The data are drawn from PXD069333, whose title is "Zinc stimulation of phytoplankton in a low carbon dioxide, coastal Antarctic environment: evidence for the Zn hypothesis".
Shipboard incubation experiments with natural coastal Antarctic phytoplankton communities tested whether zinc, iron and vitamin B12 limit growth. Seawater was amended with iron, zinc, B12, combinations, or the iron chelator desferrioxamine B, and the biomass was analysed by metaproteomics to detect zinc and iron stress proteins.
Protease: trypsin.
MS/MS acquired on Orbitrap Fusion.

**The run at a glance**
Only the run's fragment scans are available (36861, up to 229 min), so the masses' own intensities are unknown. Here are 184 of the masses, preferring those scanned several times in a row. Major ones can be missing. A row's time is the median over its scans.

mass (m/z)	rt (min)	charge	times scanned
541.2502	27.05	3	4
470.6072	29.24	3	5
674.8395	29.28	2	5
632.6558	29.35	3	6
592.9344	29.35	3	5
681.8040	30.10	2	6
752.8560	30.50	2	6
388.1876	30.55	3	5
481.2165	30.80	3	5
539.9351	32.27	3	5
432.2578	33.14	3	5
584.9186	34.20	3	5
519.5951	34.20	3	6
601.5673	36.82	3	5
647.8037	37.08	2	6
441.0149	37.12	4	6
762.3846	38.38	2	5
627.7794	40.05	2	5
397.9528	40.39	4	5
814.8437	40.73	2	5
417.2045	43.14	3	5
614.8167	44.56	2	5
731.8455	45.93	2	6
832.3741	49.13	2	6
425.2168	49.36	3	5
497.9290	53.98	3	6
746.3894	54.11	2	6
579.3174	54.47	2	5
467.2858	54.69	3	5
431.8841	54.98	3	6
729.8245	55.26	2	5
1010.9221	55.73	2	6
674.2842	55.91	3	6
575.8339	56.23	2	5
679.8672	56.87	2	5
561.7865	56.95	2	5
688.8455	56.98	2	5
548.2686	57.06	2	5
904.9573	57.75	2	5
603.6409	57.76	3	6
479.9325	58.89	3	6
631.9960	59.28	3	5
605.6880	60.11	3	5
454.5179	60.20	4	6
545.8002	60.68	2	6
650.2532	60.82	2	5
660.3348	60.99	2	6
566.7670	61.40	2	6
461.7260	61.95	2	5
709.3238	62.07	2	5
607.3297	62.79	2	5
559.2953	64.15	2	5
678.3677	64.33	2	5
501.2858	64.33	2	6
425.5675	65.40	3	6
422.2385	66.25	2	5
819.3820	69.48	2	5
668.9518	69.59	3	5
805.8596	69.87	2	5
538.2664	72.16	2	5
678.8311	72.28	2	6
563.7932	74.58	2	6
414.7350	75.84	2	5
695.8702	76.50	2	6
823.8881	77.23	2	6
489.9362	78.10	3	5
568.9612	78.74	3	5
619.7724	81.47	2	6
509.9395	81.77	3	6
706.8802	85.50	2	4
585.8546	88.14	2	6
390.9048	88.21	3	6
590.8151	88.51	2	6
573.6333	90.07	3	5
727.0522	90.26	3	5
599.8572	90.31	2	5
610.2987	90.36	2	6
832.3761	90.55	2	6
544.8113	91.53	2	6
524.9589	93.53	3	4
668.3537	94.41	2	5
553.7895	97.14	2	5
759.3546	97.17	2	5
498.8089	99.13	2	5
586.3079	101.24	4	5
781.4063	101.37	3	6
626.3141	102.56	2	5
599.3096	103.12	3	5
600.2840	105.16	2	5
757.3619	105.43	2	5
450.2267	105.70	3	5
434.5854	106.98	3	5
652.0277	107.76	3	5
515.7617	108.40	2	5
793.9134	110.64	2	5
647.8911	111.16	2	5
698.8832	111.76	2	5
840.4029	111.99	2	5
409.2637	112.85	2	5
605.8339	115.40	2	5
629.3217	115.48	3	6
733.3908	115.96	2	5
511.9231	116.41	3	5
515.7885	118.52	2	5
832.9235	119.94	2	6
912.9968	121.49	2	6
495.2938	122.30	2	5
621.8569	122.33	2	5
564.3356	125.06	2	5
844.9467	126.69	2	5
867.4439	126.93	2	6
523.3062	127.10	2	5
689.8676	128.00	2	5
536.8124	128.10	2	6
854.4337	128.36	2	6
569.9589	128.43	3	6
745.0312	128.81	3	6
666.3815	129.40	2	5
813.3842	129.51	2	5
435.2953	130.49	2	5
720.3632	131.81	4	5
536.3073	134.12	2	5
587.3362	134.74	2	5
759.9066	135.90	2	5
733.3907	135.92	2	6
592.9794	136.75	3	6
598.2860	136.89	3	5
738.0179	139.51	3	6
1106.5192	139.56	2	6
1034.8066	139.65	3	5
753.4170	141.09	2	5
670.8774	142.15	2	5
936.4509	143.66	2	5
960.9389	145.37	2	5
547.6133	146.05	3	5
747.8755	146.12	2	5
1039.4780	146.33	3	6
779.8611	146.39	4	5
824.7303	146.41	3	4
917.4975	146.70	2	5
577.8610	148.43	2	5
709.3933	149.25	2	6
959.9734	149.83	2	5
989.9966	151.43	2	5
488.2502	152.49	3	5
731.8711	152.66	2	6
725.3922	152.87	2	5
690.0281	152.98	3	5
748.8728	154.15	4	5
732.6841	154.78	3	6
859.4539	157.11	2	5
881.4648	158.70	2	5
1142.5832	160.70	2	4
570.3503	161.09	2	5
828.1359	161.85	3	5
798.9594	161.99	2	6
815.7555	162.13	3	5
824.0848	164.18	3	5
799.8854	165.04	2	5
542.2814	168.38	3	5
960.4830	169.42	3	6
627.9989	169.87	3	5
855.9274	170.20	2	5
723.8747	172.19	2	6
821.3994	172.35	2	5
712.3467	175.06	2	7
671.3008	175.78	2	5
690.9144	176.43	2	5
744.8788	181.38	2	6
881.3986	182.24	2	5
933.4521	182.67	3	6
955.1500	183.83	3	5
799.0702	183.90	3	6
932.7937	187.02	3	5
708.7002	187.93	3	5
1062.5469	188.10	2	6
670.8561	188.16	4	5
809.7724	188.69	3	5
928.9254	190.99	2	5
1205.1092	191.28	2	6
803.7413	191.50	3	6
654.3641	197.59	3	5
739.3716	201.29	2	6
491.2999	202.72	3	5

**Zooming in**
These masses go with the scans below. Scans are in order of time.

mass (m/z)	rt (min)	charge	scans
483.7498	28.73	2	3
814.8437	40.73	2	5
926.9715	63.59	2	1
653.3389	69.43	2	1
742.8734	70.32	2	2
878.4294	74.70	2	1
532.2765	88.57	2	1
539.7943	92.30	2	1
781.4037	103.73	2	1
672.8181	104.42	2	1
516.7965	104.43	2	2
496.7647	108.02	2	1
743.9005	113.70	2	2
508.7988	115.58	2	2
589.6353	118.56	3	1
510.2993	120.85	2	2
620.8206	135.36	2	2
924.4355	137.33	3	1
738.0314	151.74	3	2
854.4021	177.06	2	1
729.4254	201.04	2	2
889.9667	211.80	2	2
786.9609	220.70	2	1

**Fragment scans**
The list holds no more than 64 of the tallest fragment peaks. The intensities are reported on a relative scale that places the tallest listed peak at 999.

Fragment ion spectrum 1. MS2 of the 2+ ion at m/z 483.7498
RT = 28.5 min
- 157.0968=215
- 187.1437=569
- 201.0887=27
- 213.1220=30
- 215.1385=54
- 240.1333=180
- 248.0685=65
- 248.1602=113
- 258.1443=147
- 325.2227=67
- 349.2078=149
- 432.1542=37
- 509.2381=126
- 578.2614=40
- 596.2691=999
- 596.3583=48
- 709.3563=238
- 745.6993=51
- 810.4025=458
Peak labels: 248.1602 [y2 +TK]; 349.2078 [y3 +T]; 509.2381 [y4 +C(+57.02)]; 596.2691 [y5 +S]; 709.3563 [y6 +I]; 810.4025 [y7 +T]; 157.0968 [b2 +GV]; 258.1443 [b3 +T]; 578.2614 [y5-H2O]; 240.1333 [b3-H2O]; 187.1437 [internal-TI-CO]; 215.1385 [internal-TI]; 248.0685 [internal-SC(+57.02)]
Proposed sequence: GVTISC(+57.02)TTK
Conf.: secure, 99%

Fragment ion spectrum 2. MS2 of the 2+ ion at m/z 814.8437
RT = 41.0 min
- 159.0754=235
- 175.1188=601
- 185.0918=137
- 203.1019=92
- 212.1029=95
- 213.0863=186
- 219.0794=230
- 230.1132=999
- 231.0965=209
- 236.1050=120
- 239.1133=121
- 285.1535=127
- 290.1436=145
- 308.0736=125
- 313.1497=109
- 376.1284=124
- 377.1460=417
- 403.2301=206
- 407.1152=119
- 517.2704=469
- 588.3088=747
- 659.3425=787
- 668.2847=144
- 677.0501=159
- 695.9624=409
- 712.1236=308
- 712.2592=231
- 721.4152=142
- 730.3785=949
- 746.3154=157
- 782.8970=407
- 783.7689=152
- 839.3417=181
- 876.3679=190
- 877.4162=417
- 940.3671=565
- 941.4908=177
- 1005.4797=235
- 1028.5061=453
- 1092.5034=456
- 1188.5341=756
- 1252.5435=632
Peak labels: 175.1188 [y1 +R]; 290.1436 [y2 +D]; 403.2301 [y3 +L]; 517.2704 [y4 +N]; 588.3088 [y5 +A]; 659.3425 [y6 +A]; 730.3785 [y7 +A]; 877.4162 [y8 +M(+15.99)]; 1005.4797 [y9 +Q]; 1092.5034 [y10 +S]; 1252.5435 [y11 +C(+57.02)]; 159.0754 [b2 +SA]; 230.1132 [b3 +A]; 377.1460 [b4 +M(+15.99)]; 1028.5061 [y10-CH4SO]; 1188.5341 [y11-CH4SO]; 212.1029 [b3-H2O]; 313.1497 [b4-CH4SO]; 219.0794 [internal-AM(+15.99)]; 308.0736 [internal-M(+15.99)C(+57.02)]; 376.1284 [internal-C(+57.02)SQ]
Proposed sequence: SAAM(+15.99)C(+57.02)SQM(+15.99)AAANLDR
Conf.: secure, 99%

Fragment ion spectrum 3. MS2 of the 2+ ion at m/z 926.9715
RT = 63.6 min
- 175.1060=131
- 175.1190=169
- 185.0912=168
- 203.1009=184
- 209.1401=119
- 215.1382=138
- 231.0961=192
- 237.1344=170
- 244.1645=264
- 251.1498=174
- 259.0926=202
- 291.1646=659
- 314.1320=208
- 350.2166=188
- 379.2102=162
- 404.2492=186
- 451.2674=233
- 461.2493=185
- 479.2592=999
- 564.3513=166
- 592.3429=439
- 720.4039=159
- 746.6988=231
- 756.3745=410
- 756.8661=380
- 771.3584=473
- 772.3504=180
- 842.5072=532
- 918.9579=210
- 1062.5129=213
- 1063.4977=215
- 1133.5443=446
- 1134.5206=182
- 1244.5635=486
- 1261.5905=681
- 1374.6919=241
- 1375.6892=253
Peak labels: 291.1646 [y3 +GSK]; 404.2492 [y4 +I]; 1062.5129 [y10]; 1133.5443 [y11 +A]; 1261.5905 [y12 +Q]; 1374.6919 [y13 +I]; 756.3745 [y14++ +H]; 479.2592 [b4]; 592.3429 [b5 +I]; 720.4039 [b6 +Q]; 1244.5635 [y12-NH3]; 461.2493 [b4-H2O]; 215.1382 [a2]; 451.2674 [a4]; 564.3513 [a5]; 209.1401 [internal-VH-CO]; 237.1344 [internal-VH]; 251.1498 [internal-HI]; 350.2166 [internal-IVH]; 379.2102 [internal-HIQ]; 1375.6892 [y13 isotope]
Proposed sequence: EIVHIQAGQC(+71.04)GNQIGSK
Conf.: outside chance, 30%
Competing matches: EIVHLQAGQC(+71.04)GNQIGSK (outside chance, 5%)

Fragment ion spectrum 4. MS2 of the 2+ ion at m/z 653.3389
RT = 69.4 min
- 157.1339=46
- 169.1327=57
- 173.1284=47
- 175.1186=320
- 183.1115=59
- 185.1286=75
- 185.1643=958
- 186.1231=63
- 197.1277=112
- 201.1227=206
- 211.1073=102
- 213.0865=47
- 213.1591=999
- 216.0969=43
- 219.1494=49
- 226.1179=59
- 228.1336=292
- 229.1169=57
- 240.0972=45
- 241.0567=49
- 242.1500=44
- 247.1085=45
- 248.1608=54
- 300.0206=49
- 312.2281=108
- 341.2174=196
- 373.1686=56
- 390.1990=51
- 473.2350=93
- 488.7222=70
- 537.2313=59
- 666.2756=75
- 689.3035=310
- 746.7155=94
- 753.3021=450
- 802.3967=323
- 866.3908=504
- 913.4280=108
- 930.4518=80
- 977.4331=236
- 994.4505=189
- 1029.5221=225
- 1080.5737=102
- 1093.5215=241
Peak labels: 390.1990 [y3 +QDK]; 537.2313 [y4 +M(+15.99)]; 666.2756 [y5 +E]; 753.3021 [y6 +S]; 866.3908 [y7 +L]; 994.4505 [y8 +Q]; 1093.5215 [y9 +V]; 213.1591 [b2 +VL]; 312.2281 [b3 +V]; 373.1686 [y3-NH3]; 473.2350 [y4-CH4SO]; 802.3967 [y7-CH4SO]; 930.4518 [y8-CH4SO]; 977.4331 [y8-NH3]; 488.7222 [y8-H2O++]; 1029.5221 [y9-CH4SO]; 185.1643 [a2]; 173.1284 [internal-LS-CO]; 183.1115 [internal-LS-H2O]; 201.1227 [internal-LS]; 228.1336 [internal-VQ]; 242.1500 [internal-QL]; 341.2174 [internal-LVQ]
Proposed sequence: VLVQLSEM(+15.99)QDK
Conf.: secure, 99%

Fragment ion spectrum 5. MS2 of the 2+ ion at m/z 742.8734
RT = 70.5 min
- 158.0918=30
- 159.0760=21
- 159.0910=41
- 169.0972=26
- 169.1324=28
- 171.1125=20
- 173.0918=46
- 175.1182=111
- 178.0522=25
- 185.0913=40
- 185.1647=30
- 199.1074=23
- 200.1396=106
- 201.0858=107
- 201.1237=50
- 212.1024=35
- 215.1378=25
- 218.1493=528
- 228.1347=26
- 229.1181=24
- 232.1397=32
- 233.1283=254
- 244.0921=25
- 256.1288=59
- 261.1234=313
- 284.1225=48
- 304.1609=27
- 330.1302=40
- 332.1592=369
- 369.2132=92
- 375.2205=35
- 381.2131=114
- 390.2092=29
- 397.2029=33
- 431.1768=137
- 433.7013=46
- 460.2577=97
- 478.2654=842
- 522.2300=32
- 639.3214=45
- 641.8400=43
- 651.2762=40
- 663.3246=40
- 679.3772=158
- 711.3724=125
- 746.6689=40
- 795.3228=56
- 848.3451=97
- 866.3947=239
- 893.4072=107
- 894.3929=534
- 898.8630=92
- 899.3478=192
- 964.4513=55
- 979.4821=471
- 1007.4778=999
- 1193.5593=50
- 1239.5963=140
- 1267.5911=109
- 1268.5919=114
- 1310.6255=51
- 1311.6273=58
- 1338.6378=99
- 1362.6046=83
Peak labels: 218.1493 [y2 +AK]; 381.2131 [y3 +Y]; 478.2654 [y4 +P]; 641.8400 [y11++]; 522.2300 [b4]; 651.2762 [b5 +E]; 795.3228 [b7 +SG]; 894.3929 [b8 +V]; 1007.4778 [b9 +I]; 1267.5911 [b11 +PY]; 1338.6378 [b12 +A]; 200.1396 [y2-H2O]; 201.1237 [y2-NH3]; 460.2577 [y4-H2O]; 866.3947 [a8]; 979.4821 [a9]; 1239.5963 [a11]; 233.1283 [internal-PY-CO]; 261.1234 [internal-PY]; 332.1592 [internal-PYA]; 1268.5919 [b11 isotope]
Proposed sequence: SDRYESGVIPYAK
Conf.: secure, 99%

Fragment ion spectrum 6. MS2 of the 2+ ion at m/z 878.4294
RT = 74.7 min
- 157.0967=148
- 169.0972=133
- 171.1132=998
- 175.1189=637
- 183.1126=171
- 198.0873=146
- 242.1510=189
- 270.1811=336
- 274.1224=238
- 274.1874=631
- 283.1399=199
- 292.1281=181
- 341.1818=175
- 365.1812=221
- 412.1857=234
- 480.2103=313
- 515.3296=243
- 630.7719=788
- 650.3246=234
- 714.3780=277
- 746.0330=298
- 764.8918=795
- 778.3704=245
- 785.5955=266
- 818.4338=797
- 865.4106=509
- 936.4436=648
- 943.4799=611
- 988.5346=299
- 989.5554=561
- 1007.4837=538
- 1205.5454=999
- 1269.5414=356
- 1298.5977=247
Peak labels: 365.1812 [y3 +AM(+15.99)K]; 480.2103 [y4 +D]; 650.3246 [y6 +GL]; 778.3704 [y8 +GA]; 865.4106 [y9 +S]; 936.4436 [y10 +A]; 1007.4837 [y11 +A]; 1298.5977 [y13 +YQ]; 171.1132 [b2 +AV]; 270.1811 [b3 +V]; 714.3780 [y8-CH4SO]; 943.4799 [y11-CH4SO]; 242.1510 [internal-AGL]
Proposed sequence: AVVSTYQAASGAGLDAM(+15.99)K
Conf.: secure, 99%

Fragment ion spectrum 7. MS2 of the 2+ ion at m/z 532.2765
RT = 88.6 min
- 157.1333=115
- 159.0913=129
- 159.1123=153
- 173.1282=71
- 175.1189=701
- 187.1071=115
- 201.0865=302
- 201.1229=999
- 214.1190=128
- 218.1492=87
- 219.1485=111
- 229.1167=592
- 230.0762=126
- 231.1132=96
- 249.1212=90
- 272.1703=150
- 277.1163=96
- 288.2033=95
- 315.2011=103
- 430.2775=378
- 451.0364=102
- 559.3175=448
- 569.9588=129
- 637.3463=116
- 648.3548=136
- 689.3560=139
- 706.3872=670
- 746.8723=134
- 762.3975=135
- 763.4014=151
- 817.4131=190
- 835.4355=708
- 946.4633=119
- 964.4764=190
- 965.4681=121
Peak labels: 175.1189 [y1 +R]; 288.2033 [y2 +L]; 430.2775 [y4 +AA]; 559.3175 [y5 +E]; 706.3872 [y6 +F]; 835.4355 [y7 +E]; 964.4764 [y8 +E]; 229.1167 [b2 +VE]; 689.3560 [y6-NH3]; 817.4131 [y7-H2O]; 946.4633 [y8-H2O]; 201.1229 [a2]; 201.0865 [internal-EA]; 249.1212 [internal-EF-CO]; 277.1163 [internal-EF]
Proposed sequence: VEEFEAALR
Conf.: secure, 99%

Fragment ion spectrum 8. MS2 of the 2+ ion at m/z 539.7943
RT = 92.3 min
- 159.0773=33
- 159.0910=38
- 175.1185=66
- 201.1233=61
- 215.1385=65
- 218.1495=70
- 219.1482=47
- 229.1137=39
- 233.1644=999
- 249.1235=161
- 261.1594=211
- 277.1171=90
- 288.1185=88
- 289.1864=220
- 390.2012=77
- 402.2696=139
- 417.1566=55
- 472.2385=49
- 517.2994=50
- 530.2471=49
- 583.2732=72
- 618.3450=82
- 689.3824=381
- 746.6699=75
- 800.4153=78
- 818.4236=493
Peak labels: 218.1495 [y2 +AK]; 289.1864 [y3 +A]; 402.2696 [y4 +L]; 517.2994 [y5 +D]; 618.3450 [y6 +T]; 689.3824 [y7 +A]; 818.4236 [y8 +E]; 261.1594 [b2 +LF]; 390.2012 [b3 +E]; 201.1233 [y2-NH3]; 800.4153 [y8-H2O]; 233.1644 [a2]; 249.1235 [internal-FE-CO]; 277.1171 [internal-FE]; 288.1185 [internal-ATD]
Proposed sequence: LFEATDLAAK
Conf.: secure, 99%

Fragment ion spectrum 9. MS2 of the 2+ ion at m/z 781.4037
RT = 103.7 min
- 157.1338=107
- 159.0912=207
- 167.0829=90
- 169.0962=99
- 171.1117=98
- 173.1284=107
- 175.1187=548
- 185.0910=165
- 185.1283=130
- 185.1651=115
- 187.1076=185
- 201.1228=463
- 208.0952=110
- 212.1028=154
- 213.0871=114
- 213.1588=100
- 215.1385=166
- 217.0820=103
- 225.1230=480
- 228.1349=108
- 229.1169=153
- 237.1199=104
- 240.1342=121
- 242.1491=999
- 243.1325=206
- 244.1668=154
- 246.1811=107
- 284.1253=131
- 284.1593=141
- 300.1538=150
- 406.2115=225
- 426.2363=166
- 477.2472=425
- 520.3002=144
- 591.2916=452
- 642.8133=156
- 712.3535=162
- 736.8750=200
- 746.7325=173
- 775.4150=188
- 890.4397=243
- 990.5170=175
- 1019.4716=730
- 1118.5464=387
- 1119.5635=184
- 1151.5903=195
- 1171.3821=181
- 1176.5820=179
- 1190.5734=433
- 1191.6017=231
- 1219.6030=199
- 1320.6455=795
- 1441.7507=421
Peak labels: 246.1811 [y2 +VK]; 406.2115 [y3 +C(+57.02)]; 477.2472 [y4 +A]; 591.2916 [y5 +N]; 775.4150 [y7 +AI]; 890.4397 [y8 +D]; 1019.4716 [y9 +E]; 1118.5464 [y10 +V]; 1219.6030 [y11 +T]; 1320.6455 [y12 +T]; 242.1491 [b2 +IQ]; 225.1230 [b2-NH3]; 426.2363 [b4-H2O]; 157.1338 [internal-AI-CO]; 173.1284 [internal-TV-CO]; 185.1283 [internal-AI]; 201.1228 [internal-TV]; 228.1349 [internal-IN]; 229.1169 [internal-VE]; 300.1538 [internal-DAI]
Proposed sequence: IQTTVEDAINAC(+57.02)VK
Conf.: probable, 90%

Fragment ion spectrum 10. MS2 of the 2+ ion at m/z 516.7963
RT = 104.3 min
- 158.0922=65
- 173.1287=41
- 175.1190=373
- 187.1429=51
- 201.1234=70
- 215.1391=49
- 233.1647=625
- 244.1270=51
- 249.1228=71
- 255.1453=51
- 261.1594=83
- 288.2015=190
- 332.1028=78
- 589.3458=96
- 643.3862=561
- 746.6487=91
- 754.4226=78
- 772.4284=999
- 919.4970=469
Peak labels: 919.4970 [y7]; 261.1594 [b2 +IF]; 643.3862 [b5 +P(+15.99)IR]; 772.4284 [b6 +E]; 244.1270 [y2-NH3]; 754.4226 [b6-H2O]; 233.1647 [a2]
Proposed sequence: IFP(+15.99)IRENK
Conf.: uncertain, 45%

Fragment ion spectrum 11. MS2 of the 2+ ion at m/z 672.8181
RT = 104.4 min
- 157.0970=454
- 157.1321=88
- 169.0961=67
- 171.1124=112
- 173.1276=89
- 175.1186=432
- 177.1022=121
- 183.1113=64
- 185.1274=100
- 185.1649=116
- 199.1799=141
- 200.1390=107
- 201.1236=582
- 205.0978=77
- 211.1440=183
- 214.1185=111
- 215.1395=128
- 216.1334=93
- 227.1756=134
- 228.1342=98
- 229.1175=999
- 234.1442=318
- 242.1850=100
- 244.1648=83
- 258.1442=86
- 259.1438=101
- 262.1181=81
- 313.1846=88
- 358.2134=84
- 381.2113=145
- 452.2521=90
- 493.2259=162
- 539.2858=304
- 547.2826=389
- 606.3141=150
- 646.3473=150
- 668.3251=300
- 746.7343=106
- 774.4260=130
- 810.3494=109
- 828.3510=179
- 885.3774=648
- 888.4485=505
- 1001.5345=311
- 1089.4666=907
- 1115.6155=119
Peak labels: 234.1442 [y2 +SK]; 381.2113 [y3 +F]; 452.2521 [y4 +A]; 539.2858 [y5 +S]; 668.3251 [y6 +E]; 828.3510 [y7 +C(+57.02)]; 885.3774 [y8 +G]; 1089.4666 [y10 +GF]; 157.0970 [b2 +GV]; 313.1846 [b4 +VG]; 216.1334 [y2-H2O]; 810.3494 [y7-H2O]; 262.1181 [internal-GFG]
Proposed sequence: GVVGFGC(+57.02)ESAFSK
Conf.: secure, 99%

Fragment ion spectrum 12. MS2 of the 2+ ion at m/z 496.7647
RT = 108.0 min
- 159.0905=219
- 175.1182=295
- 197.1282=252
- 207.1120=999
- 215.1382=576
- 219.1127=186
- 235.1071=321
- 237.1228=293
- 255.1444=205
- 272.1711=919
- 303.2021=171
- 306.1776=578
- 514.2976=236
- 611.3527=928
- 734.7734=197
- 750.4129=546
Peak labels: 175.1182 [y1 +R]; 272.1711 [y2 +P]; 514.2976 [y4 +LE]; 611.3527 [y5 +P]; 306.1776 [y5++]; 235.1071 [b2 +AY]; 255.1444 [y2-NH3]; 207.1120 [a2]
Proposed sequence: AYFPLEPR
Conf.: secure, 99%

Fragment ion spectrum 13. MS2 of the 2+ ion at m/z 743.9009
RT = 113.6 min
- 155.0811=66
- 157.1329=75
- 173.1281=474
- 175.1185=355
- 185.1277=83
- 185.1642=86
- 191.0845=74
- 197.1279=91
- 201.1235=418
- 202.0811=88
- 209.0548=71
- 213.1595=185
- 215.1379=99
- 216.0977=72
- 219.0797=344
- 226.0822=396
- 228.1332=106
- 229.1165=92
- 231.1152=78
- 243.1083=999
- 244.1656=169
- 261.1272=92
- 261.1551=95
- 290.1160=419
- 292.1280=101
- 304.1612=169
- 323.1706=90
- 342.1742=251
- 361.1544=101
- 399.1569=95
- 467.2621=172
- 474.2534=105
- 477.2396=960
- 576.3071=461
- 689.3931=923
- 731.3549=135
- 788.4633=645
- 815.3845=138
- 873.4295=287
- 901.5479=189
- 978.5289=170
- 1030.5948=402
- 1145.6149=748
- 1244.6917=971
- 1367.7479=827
Peak labels: 175.1185 [y1 +R]; 477.2396 [y5]; 576.3071 [y6 +V]; 689.3931 [y7 +L]; 788.4633 [y8 +V]; 901.5479 [y9 +L]; 1030.5948 [y10 +E]; 1145.6149 [y11 +D]; 1244.6917 [y12 +V]; 243.1083 [b2 +NQ]; 342.1742 [b3 +V]; 226.0822 [b2-NH3]; 185.1642 [internal-LV-CO]; 202.0811 [internal-GGS]; 213.1595 [internal-LV]; 228.1332 [internal-QV]
Proposed sequence: NQVDELVLVGGSTR
Conf.: uncertain, 45%
Competing matches: NQVDEIVLVGGSTR (uncertain, 45%)

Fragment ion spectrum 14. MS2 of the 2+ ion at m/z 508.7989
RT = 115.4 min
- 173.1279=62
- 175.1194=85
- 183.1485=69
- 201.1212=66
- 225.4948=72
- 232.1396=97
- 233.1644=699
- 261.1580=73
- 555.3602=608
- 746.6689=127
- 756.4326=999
Peak labels: 261.1580 [b2 +IF]; 756.4326 [b6]; 233.1644 [a2]
Proposed sequence: IFPIRENK
Conf.: favoured, 80%

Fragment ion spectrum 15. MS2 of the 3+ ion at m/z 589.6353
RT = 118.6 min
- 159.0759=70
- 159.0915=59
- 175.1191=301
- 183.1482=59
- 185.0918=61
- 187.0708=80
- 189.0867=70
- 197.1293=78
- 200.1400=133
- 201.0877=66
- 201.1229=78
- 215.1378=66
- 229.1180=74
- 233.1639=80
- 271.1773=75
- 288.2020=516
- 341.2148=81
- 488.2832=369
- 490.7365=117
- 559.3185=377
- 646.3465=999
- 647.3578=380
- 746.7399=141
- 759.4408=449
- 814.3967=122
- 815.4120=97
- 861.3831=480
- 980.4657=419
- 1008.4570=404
Peak labels: 175.1191 [y1 +R]; 288.2020 [y2 +L]; 488.2832 [y4 +AE]; 559.3185 [y5 +A]; 646.3465 [y6 +S]; 759.4408 [y7 +I]; 861.3831 [b8]; 1008.4570 [b9 +F]; 271.1773 [y2-NH3]; 159.0759 [internal-SA]; 201.0877 [internal-AE]; 201.1229 [internal-IS]
Proposed sequence: VFDRDGNGFISAAELR
Conf.: probable, 90%

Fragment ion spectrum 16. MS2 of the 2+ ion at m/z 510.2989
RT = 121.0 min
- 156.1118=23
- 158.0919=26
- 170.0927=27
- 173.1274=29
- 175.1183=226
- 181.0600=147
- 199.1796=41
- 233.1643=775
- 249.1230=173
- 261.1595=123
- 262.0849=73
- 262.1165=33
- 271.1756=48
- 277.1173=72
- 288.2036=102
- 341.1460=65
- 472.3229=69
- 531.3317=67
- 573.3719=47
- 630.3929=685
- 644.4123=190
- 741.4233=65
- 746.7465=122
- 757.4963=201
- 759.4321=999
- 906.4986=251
Peak labels: 175.1183 [y1 +R]; 288.2036 [y2 +L]; 472.3229 [y4 +AL]; 573.3719 [y5 +T]; 630.3929 [y6 +G]; 759.4321 [y7 +E]; 906.4986 [y8 +F]; 261.1595 [b2 +IF]; 158.0919 [y1-NH3]; 271.1756 [y2-NH3]; 741.4233 [y7-H2O]; 233.1643 [a2]; 249.1230 [internal-FE-CO]; 277.1173 [internal-FE]
Proposed sequence: IFEGTALLR
Conf.: favoured, 75%

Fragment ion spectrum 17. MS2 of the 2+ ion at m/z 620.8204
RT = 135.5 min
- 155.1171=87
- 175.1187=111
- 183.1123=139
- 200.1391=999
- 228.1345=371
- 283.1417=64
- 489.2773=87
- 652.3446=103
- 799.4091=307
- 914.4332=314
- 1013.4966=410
Peak labels: 175.1187 [y1 +R]; 489.2773 [y4 +NLS]; 652.3446 [y5 +Y]; 799.4091 [y6 +F]; 914.4332 [y7 +D]; 1013.4966 [y8 +V]; 228.1345 [b2 +NI]; 200.1391 [a2]
Proposed sequence: NIVDFYNLSR
Conf.: secure, 99%

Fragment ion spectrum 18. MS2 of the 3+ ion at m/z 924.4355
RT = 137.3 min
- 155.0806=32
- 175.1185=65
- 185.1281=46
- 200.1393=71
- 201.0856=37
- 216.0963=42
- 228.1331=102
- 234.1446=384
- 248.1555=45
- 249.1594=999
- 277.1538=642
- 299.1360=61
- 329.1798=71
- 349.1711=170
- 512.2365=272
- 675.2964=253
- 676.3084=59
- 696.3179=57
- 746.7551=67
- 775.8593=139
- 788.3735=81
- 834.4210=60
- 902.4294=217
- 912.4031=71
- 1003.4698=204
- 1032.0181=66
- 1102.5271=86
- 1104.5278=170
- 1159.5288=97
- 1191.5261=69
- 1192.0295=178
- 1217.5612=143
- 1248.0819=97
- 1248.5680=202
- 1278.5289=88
Peak labels: 234.1446 [y2 +SK]; 349.1711 [y3 +D]; 512.2365 [y4 +Y]; 675.2964 [y5 +Y]; 788.3735 [y6 +I]; 902.4294 [y7 +N]; 1003.4698 [y8 +T]; 1104.5278 [y9 +T]; 1191.5261 [y19++]; 1248.0819 [y20++ +I]; 277.1538 [b2 +IY]; 696.3179 [b11++]; 1159.5288 [y19-CH4SO++]; 249.1594 [a2]; 200.1393 [internal-NI-CO]; 216.0963 [internal-TN]; 228.1331 [internal-NI]; 329.1798 [internal-TNI]; 1192.0295 [y19++ isotope]
Proposed sequence: IYIDM(+15.99)NNRPEEYLTTNIYYDSK
Conf.: secure, 99%

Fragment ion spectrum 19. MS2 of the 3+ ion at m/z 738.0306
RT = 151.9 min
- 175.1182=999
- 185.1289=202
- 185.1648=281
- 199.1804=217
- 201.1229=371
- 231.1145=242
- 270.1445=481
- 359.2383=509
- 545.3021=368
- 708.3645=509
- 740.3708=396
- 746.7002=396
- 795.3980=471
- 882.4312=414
Peak labels: 175.1182 [y1 +R]; 359.2383 [y3 +AL]; 545.3021 [y5 +AD]; 708.3645 [y6 +Y]; 795.3980 [y7 +S]; 882.4312 [y8 +S]; 740.3708 [b6]; 185.1289 [internal-AL]
Proposed sequence: EQHVFVILTDM(+15.99)SSYADALR with an M+1 precursor
Conf.: probable, 90%

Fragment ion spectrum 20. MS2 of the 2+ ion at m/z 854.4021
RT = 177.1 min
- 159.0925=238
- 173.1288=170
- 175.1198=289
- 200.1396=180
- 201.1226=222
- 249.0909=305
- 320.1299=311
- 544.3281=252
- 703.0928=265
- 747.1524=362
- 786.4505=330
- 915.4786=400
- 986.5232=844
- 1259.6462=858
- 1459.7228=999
Peak labels: 175.1198 [y1 +R]; 786.4505 [y7]; 986.5232 [y9 +AE]; 1259.6462 [y11 +C(+57.02)L]; 1459.7228 [y13 +AE]; 249.0909 [b2 +TM(+15.99)]; 320.1299 [b3 +A]
Proposed sequence: TM(+15.99)AEC(+57.02)LAEE(+14.02)LVNAAR
Conf.: uncertain, 55%

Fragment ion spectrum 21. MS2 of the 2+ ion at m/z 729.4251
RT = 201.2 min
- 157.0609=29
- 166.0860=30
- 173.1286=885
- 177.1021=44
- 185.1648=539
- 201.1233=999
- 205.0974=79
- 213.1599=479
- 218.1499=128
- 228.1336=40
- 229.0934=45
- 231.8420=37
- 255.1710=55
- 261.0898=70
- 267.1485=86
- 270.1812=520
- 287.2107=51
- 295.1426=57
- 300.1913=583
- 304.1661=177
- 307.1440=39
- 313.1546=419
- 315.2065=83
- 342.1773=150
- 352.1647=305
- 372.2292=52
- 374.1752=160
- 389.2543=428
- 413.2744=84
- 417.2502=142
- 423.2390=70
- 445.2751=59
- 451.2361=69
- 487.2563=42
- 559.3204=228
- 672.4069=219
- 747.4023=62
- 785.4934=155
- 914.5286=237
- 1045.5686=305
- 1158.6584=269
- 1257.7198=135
Peak labels: 218.1499 [y2 +AK]; 445.2751 [y4 +NI]; 559.3204 [y5 +N]; 672.4069 [y6 +I]; 785.4934 [y7 +L]; 914.5286 [y8 +E]; 1045.5686 [y9 +M]; 1158.6584 [y10 +I]; 1257.7198 [y11 +V]; 201.1233 [b2 +TV]; 300.1913 [b3 +V]; 413.2744 [b4 +I]; 173.1286 [a2]; 185.1648 [internal-VI-CO]; 213.1599 [internal-VI]; 228.1336 [internal-IN]; 229.0934 [internal-NN]; 261.0898 [internal-ME]; 342.1773 [internal-INN]; 374.1752 [internal-IME]; 487.2563 [internal-IMEL]
Proposed sequence: TVVIMELINNIAK
Conf.: secure, 99%

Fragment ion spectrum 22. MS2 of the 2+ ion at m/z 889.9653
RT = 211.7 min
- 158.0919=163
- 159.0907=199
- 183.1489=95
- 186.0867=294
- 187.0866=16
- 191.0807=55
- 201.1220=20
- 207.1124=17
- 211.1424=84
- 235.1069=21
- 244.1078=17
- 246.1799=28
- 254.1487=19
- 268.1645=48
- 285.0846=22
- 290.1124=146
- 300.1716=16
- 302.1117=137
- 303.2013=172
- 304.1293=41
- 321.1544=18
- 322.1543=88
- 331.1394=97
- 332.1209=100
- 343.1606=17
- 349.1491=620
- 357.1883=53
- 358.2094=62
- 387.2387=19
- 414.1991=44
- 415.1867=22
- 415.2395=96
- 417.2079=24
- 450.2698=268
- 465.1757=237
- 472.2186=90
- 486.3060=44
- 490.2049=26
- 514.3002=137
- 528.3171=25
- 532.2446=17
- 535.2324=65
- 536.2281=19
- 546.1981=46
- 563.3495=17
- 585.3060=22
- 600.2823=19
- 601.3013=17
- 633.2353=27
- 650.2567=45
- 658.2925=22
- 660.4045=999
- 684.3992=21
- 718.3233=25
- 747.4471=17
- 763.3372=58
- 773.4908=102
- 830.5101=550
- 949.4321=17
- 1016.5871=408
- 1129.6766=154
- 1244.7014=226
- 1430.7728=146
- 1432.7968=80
Peak labels: 246.1799 [y2 +VK]; 303.2013 [y3 +G]; 450.2698 [y4 +F]; 563.3495 [y5 +L]; 660.4045 [y6 +P]; 773.4908 [y7 +L]; 830.5101 [y8 +G]; 1016.5871 [y9 +W]; 1129.6766 [y10 +L]; 1244.7014 [y11 +D]; 1430.7728 [y12 +W]; 186.0867 [b2 +NA]; 349.1491 [b3 +Y]; 535.2324 [b4 +W]; 650.2567 [b5 +D]; 763.3372 [b6 +L]; 331.1394 [b3-H2O]; 332.1209 [b3-NH3]; 633.2353 [b5-NH3]; 158.0919 [a2]; 321.1544 [a3]; 183.1489 [internal-LP-CO]; 207.1124 [internal-AY-CO]; 211.1424 [internal-LP]; 235.1069 [internal-AY]; 244.1078 [internal-WG]; 268.1645 [internal-GLP]; 300.1716 [internal-LW]; 302.1117 [internal-WD]; 357.1883 [internal-LWG]; 358.2094 [internal-PLF]; 465.1757 [internal-YWD]; 472.2186 [internal-DLWG]; 514.3002 [internal-PLFGV]; 159.0907 [imm. W]
Proposed sequence: NAYWDLWGLPLFGVK
Conf.: secure, 99%

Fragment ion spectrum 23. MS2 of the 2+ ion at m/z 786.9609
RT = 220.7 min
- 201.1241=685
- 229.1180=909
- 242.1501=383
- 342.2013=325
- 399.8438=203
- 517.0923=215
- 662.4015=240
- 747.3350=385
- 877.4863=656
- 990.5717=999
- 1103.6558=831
Peak labels: 662.4015 [y5]; 877.4863 [y7 +NT]; 990.5717 [y8 +I]; 1103.6558 [y9 +I]; 229.1180 [b2 +DI]; 342.2013 [b3 +L]; 201.1241 [a2]; 242.1501 [internal-LQ]
Proposed sequence: DILQIINTLINFR
Conf.: secure, 99%

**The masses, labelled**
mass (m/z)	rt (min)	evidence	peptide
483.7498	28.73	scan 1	GVTISC(+57.02)TTK
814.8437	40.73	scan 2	SAAM(+15.99)C(+57.02)SQM(+15.99)AAANLDR
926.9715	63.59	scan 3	EIVHIQAGQC(+71.04)GNQIGSK (only a guess)
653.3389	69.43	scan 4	VLVQLSEM(+15.99)QDK
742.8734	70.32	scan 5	SDRYESGVIPYAK
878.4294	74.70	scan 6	AVVSTYQAASGAGLDAM(+15.99)K
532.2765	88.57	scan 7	VEEFEAALR
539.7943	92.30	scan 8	LFEATDLAAK
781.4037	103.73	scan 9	IQTTVEDAINAC(+57.02)VK
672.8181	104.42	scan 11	GVVGFGC(+57.02)ESAFSK
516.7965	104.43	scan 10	IFP(+15.99)IRENK (only a guess)
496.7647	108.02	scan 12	AYFPLEPR
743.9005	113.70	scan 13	NQVDELVLVGGSTR (I or L uncertain)
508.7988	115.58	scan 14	IFPIRENK (uncertain)
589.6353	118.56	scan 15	VFDRDGNGFISAAELR
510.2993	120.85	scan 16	IFEGTALLR (uncertain)
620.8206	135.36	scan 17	NIVDFYNLSR
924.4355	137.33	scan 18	IYIDM(+15.99)NNRPEEYLTTNIYYDSK
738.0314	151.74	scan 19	EQHVFVILTDM(+15.99)SSYADALR with an M+1 precursor
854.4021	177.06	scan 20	TM(+15.99)AEC(+57.02)LAEE(+14.02)LVNAAR (uncertain)
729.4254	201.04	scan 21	TVVIMELINNIAK
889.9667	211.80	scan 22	NAYWDLWGLPLFGVK
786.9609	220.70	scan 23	DILQIINTLINFR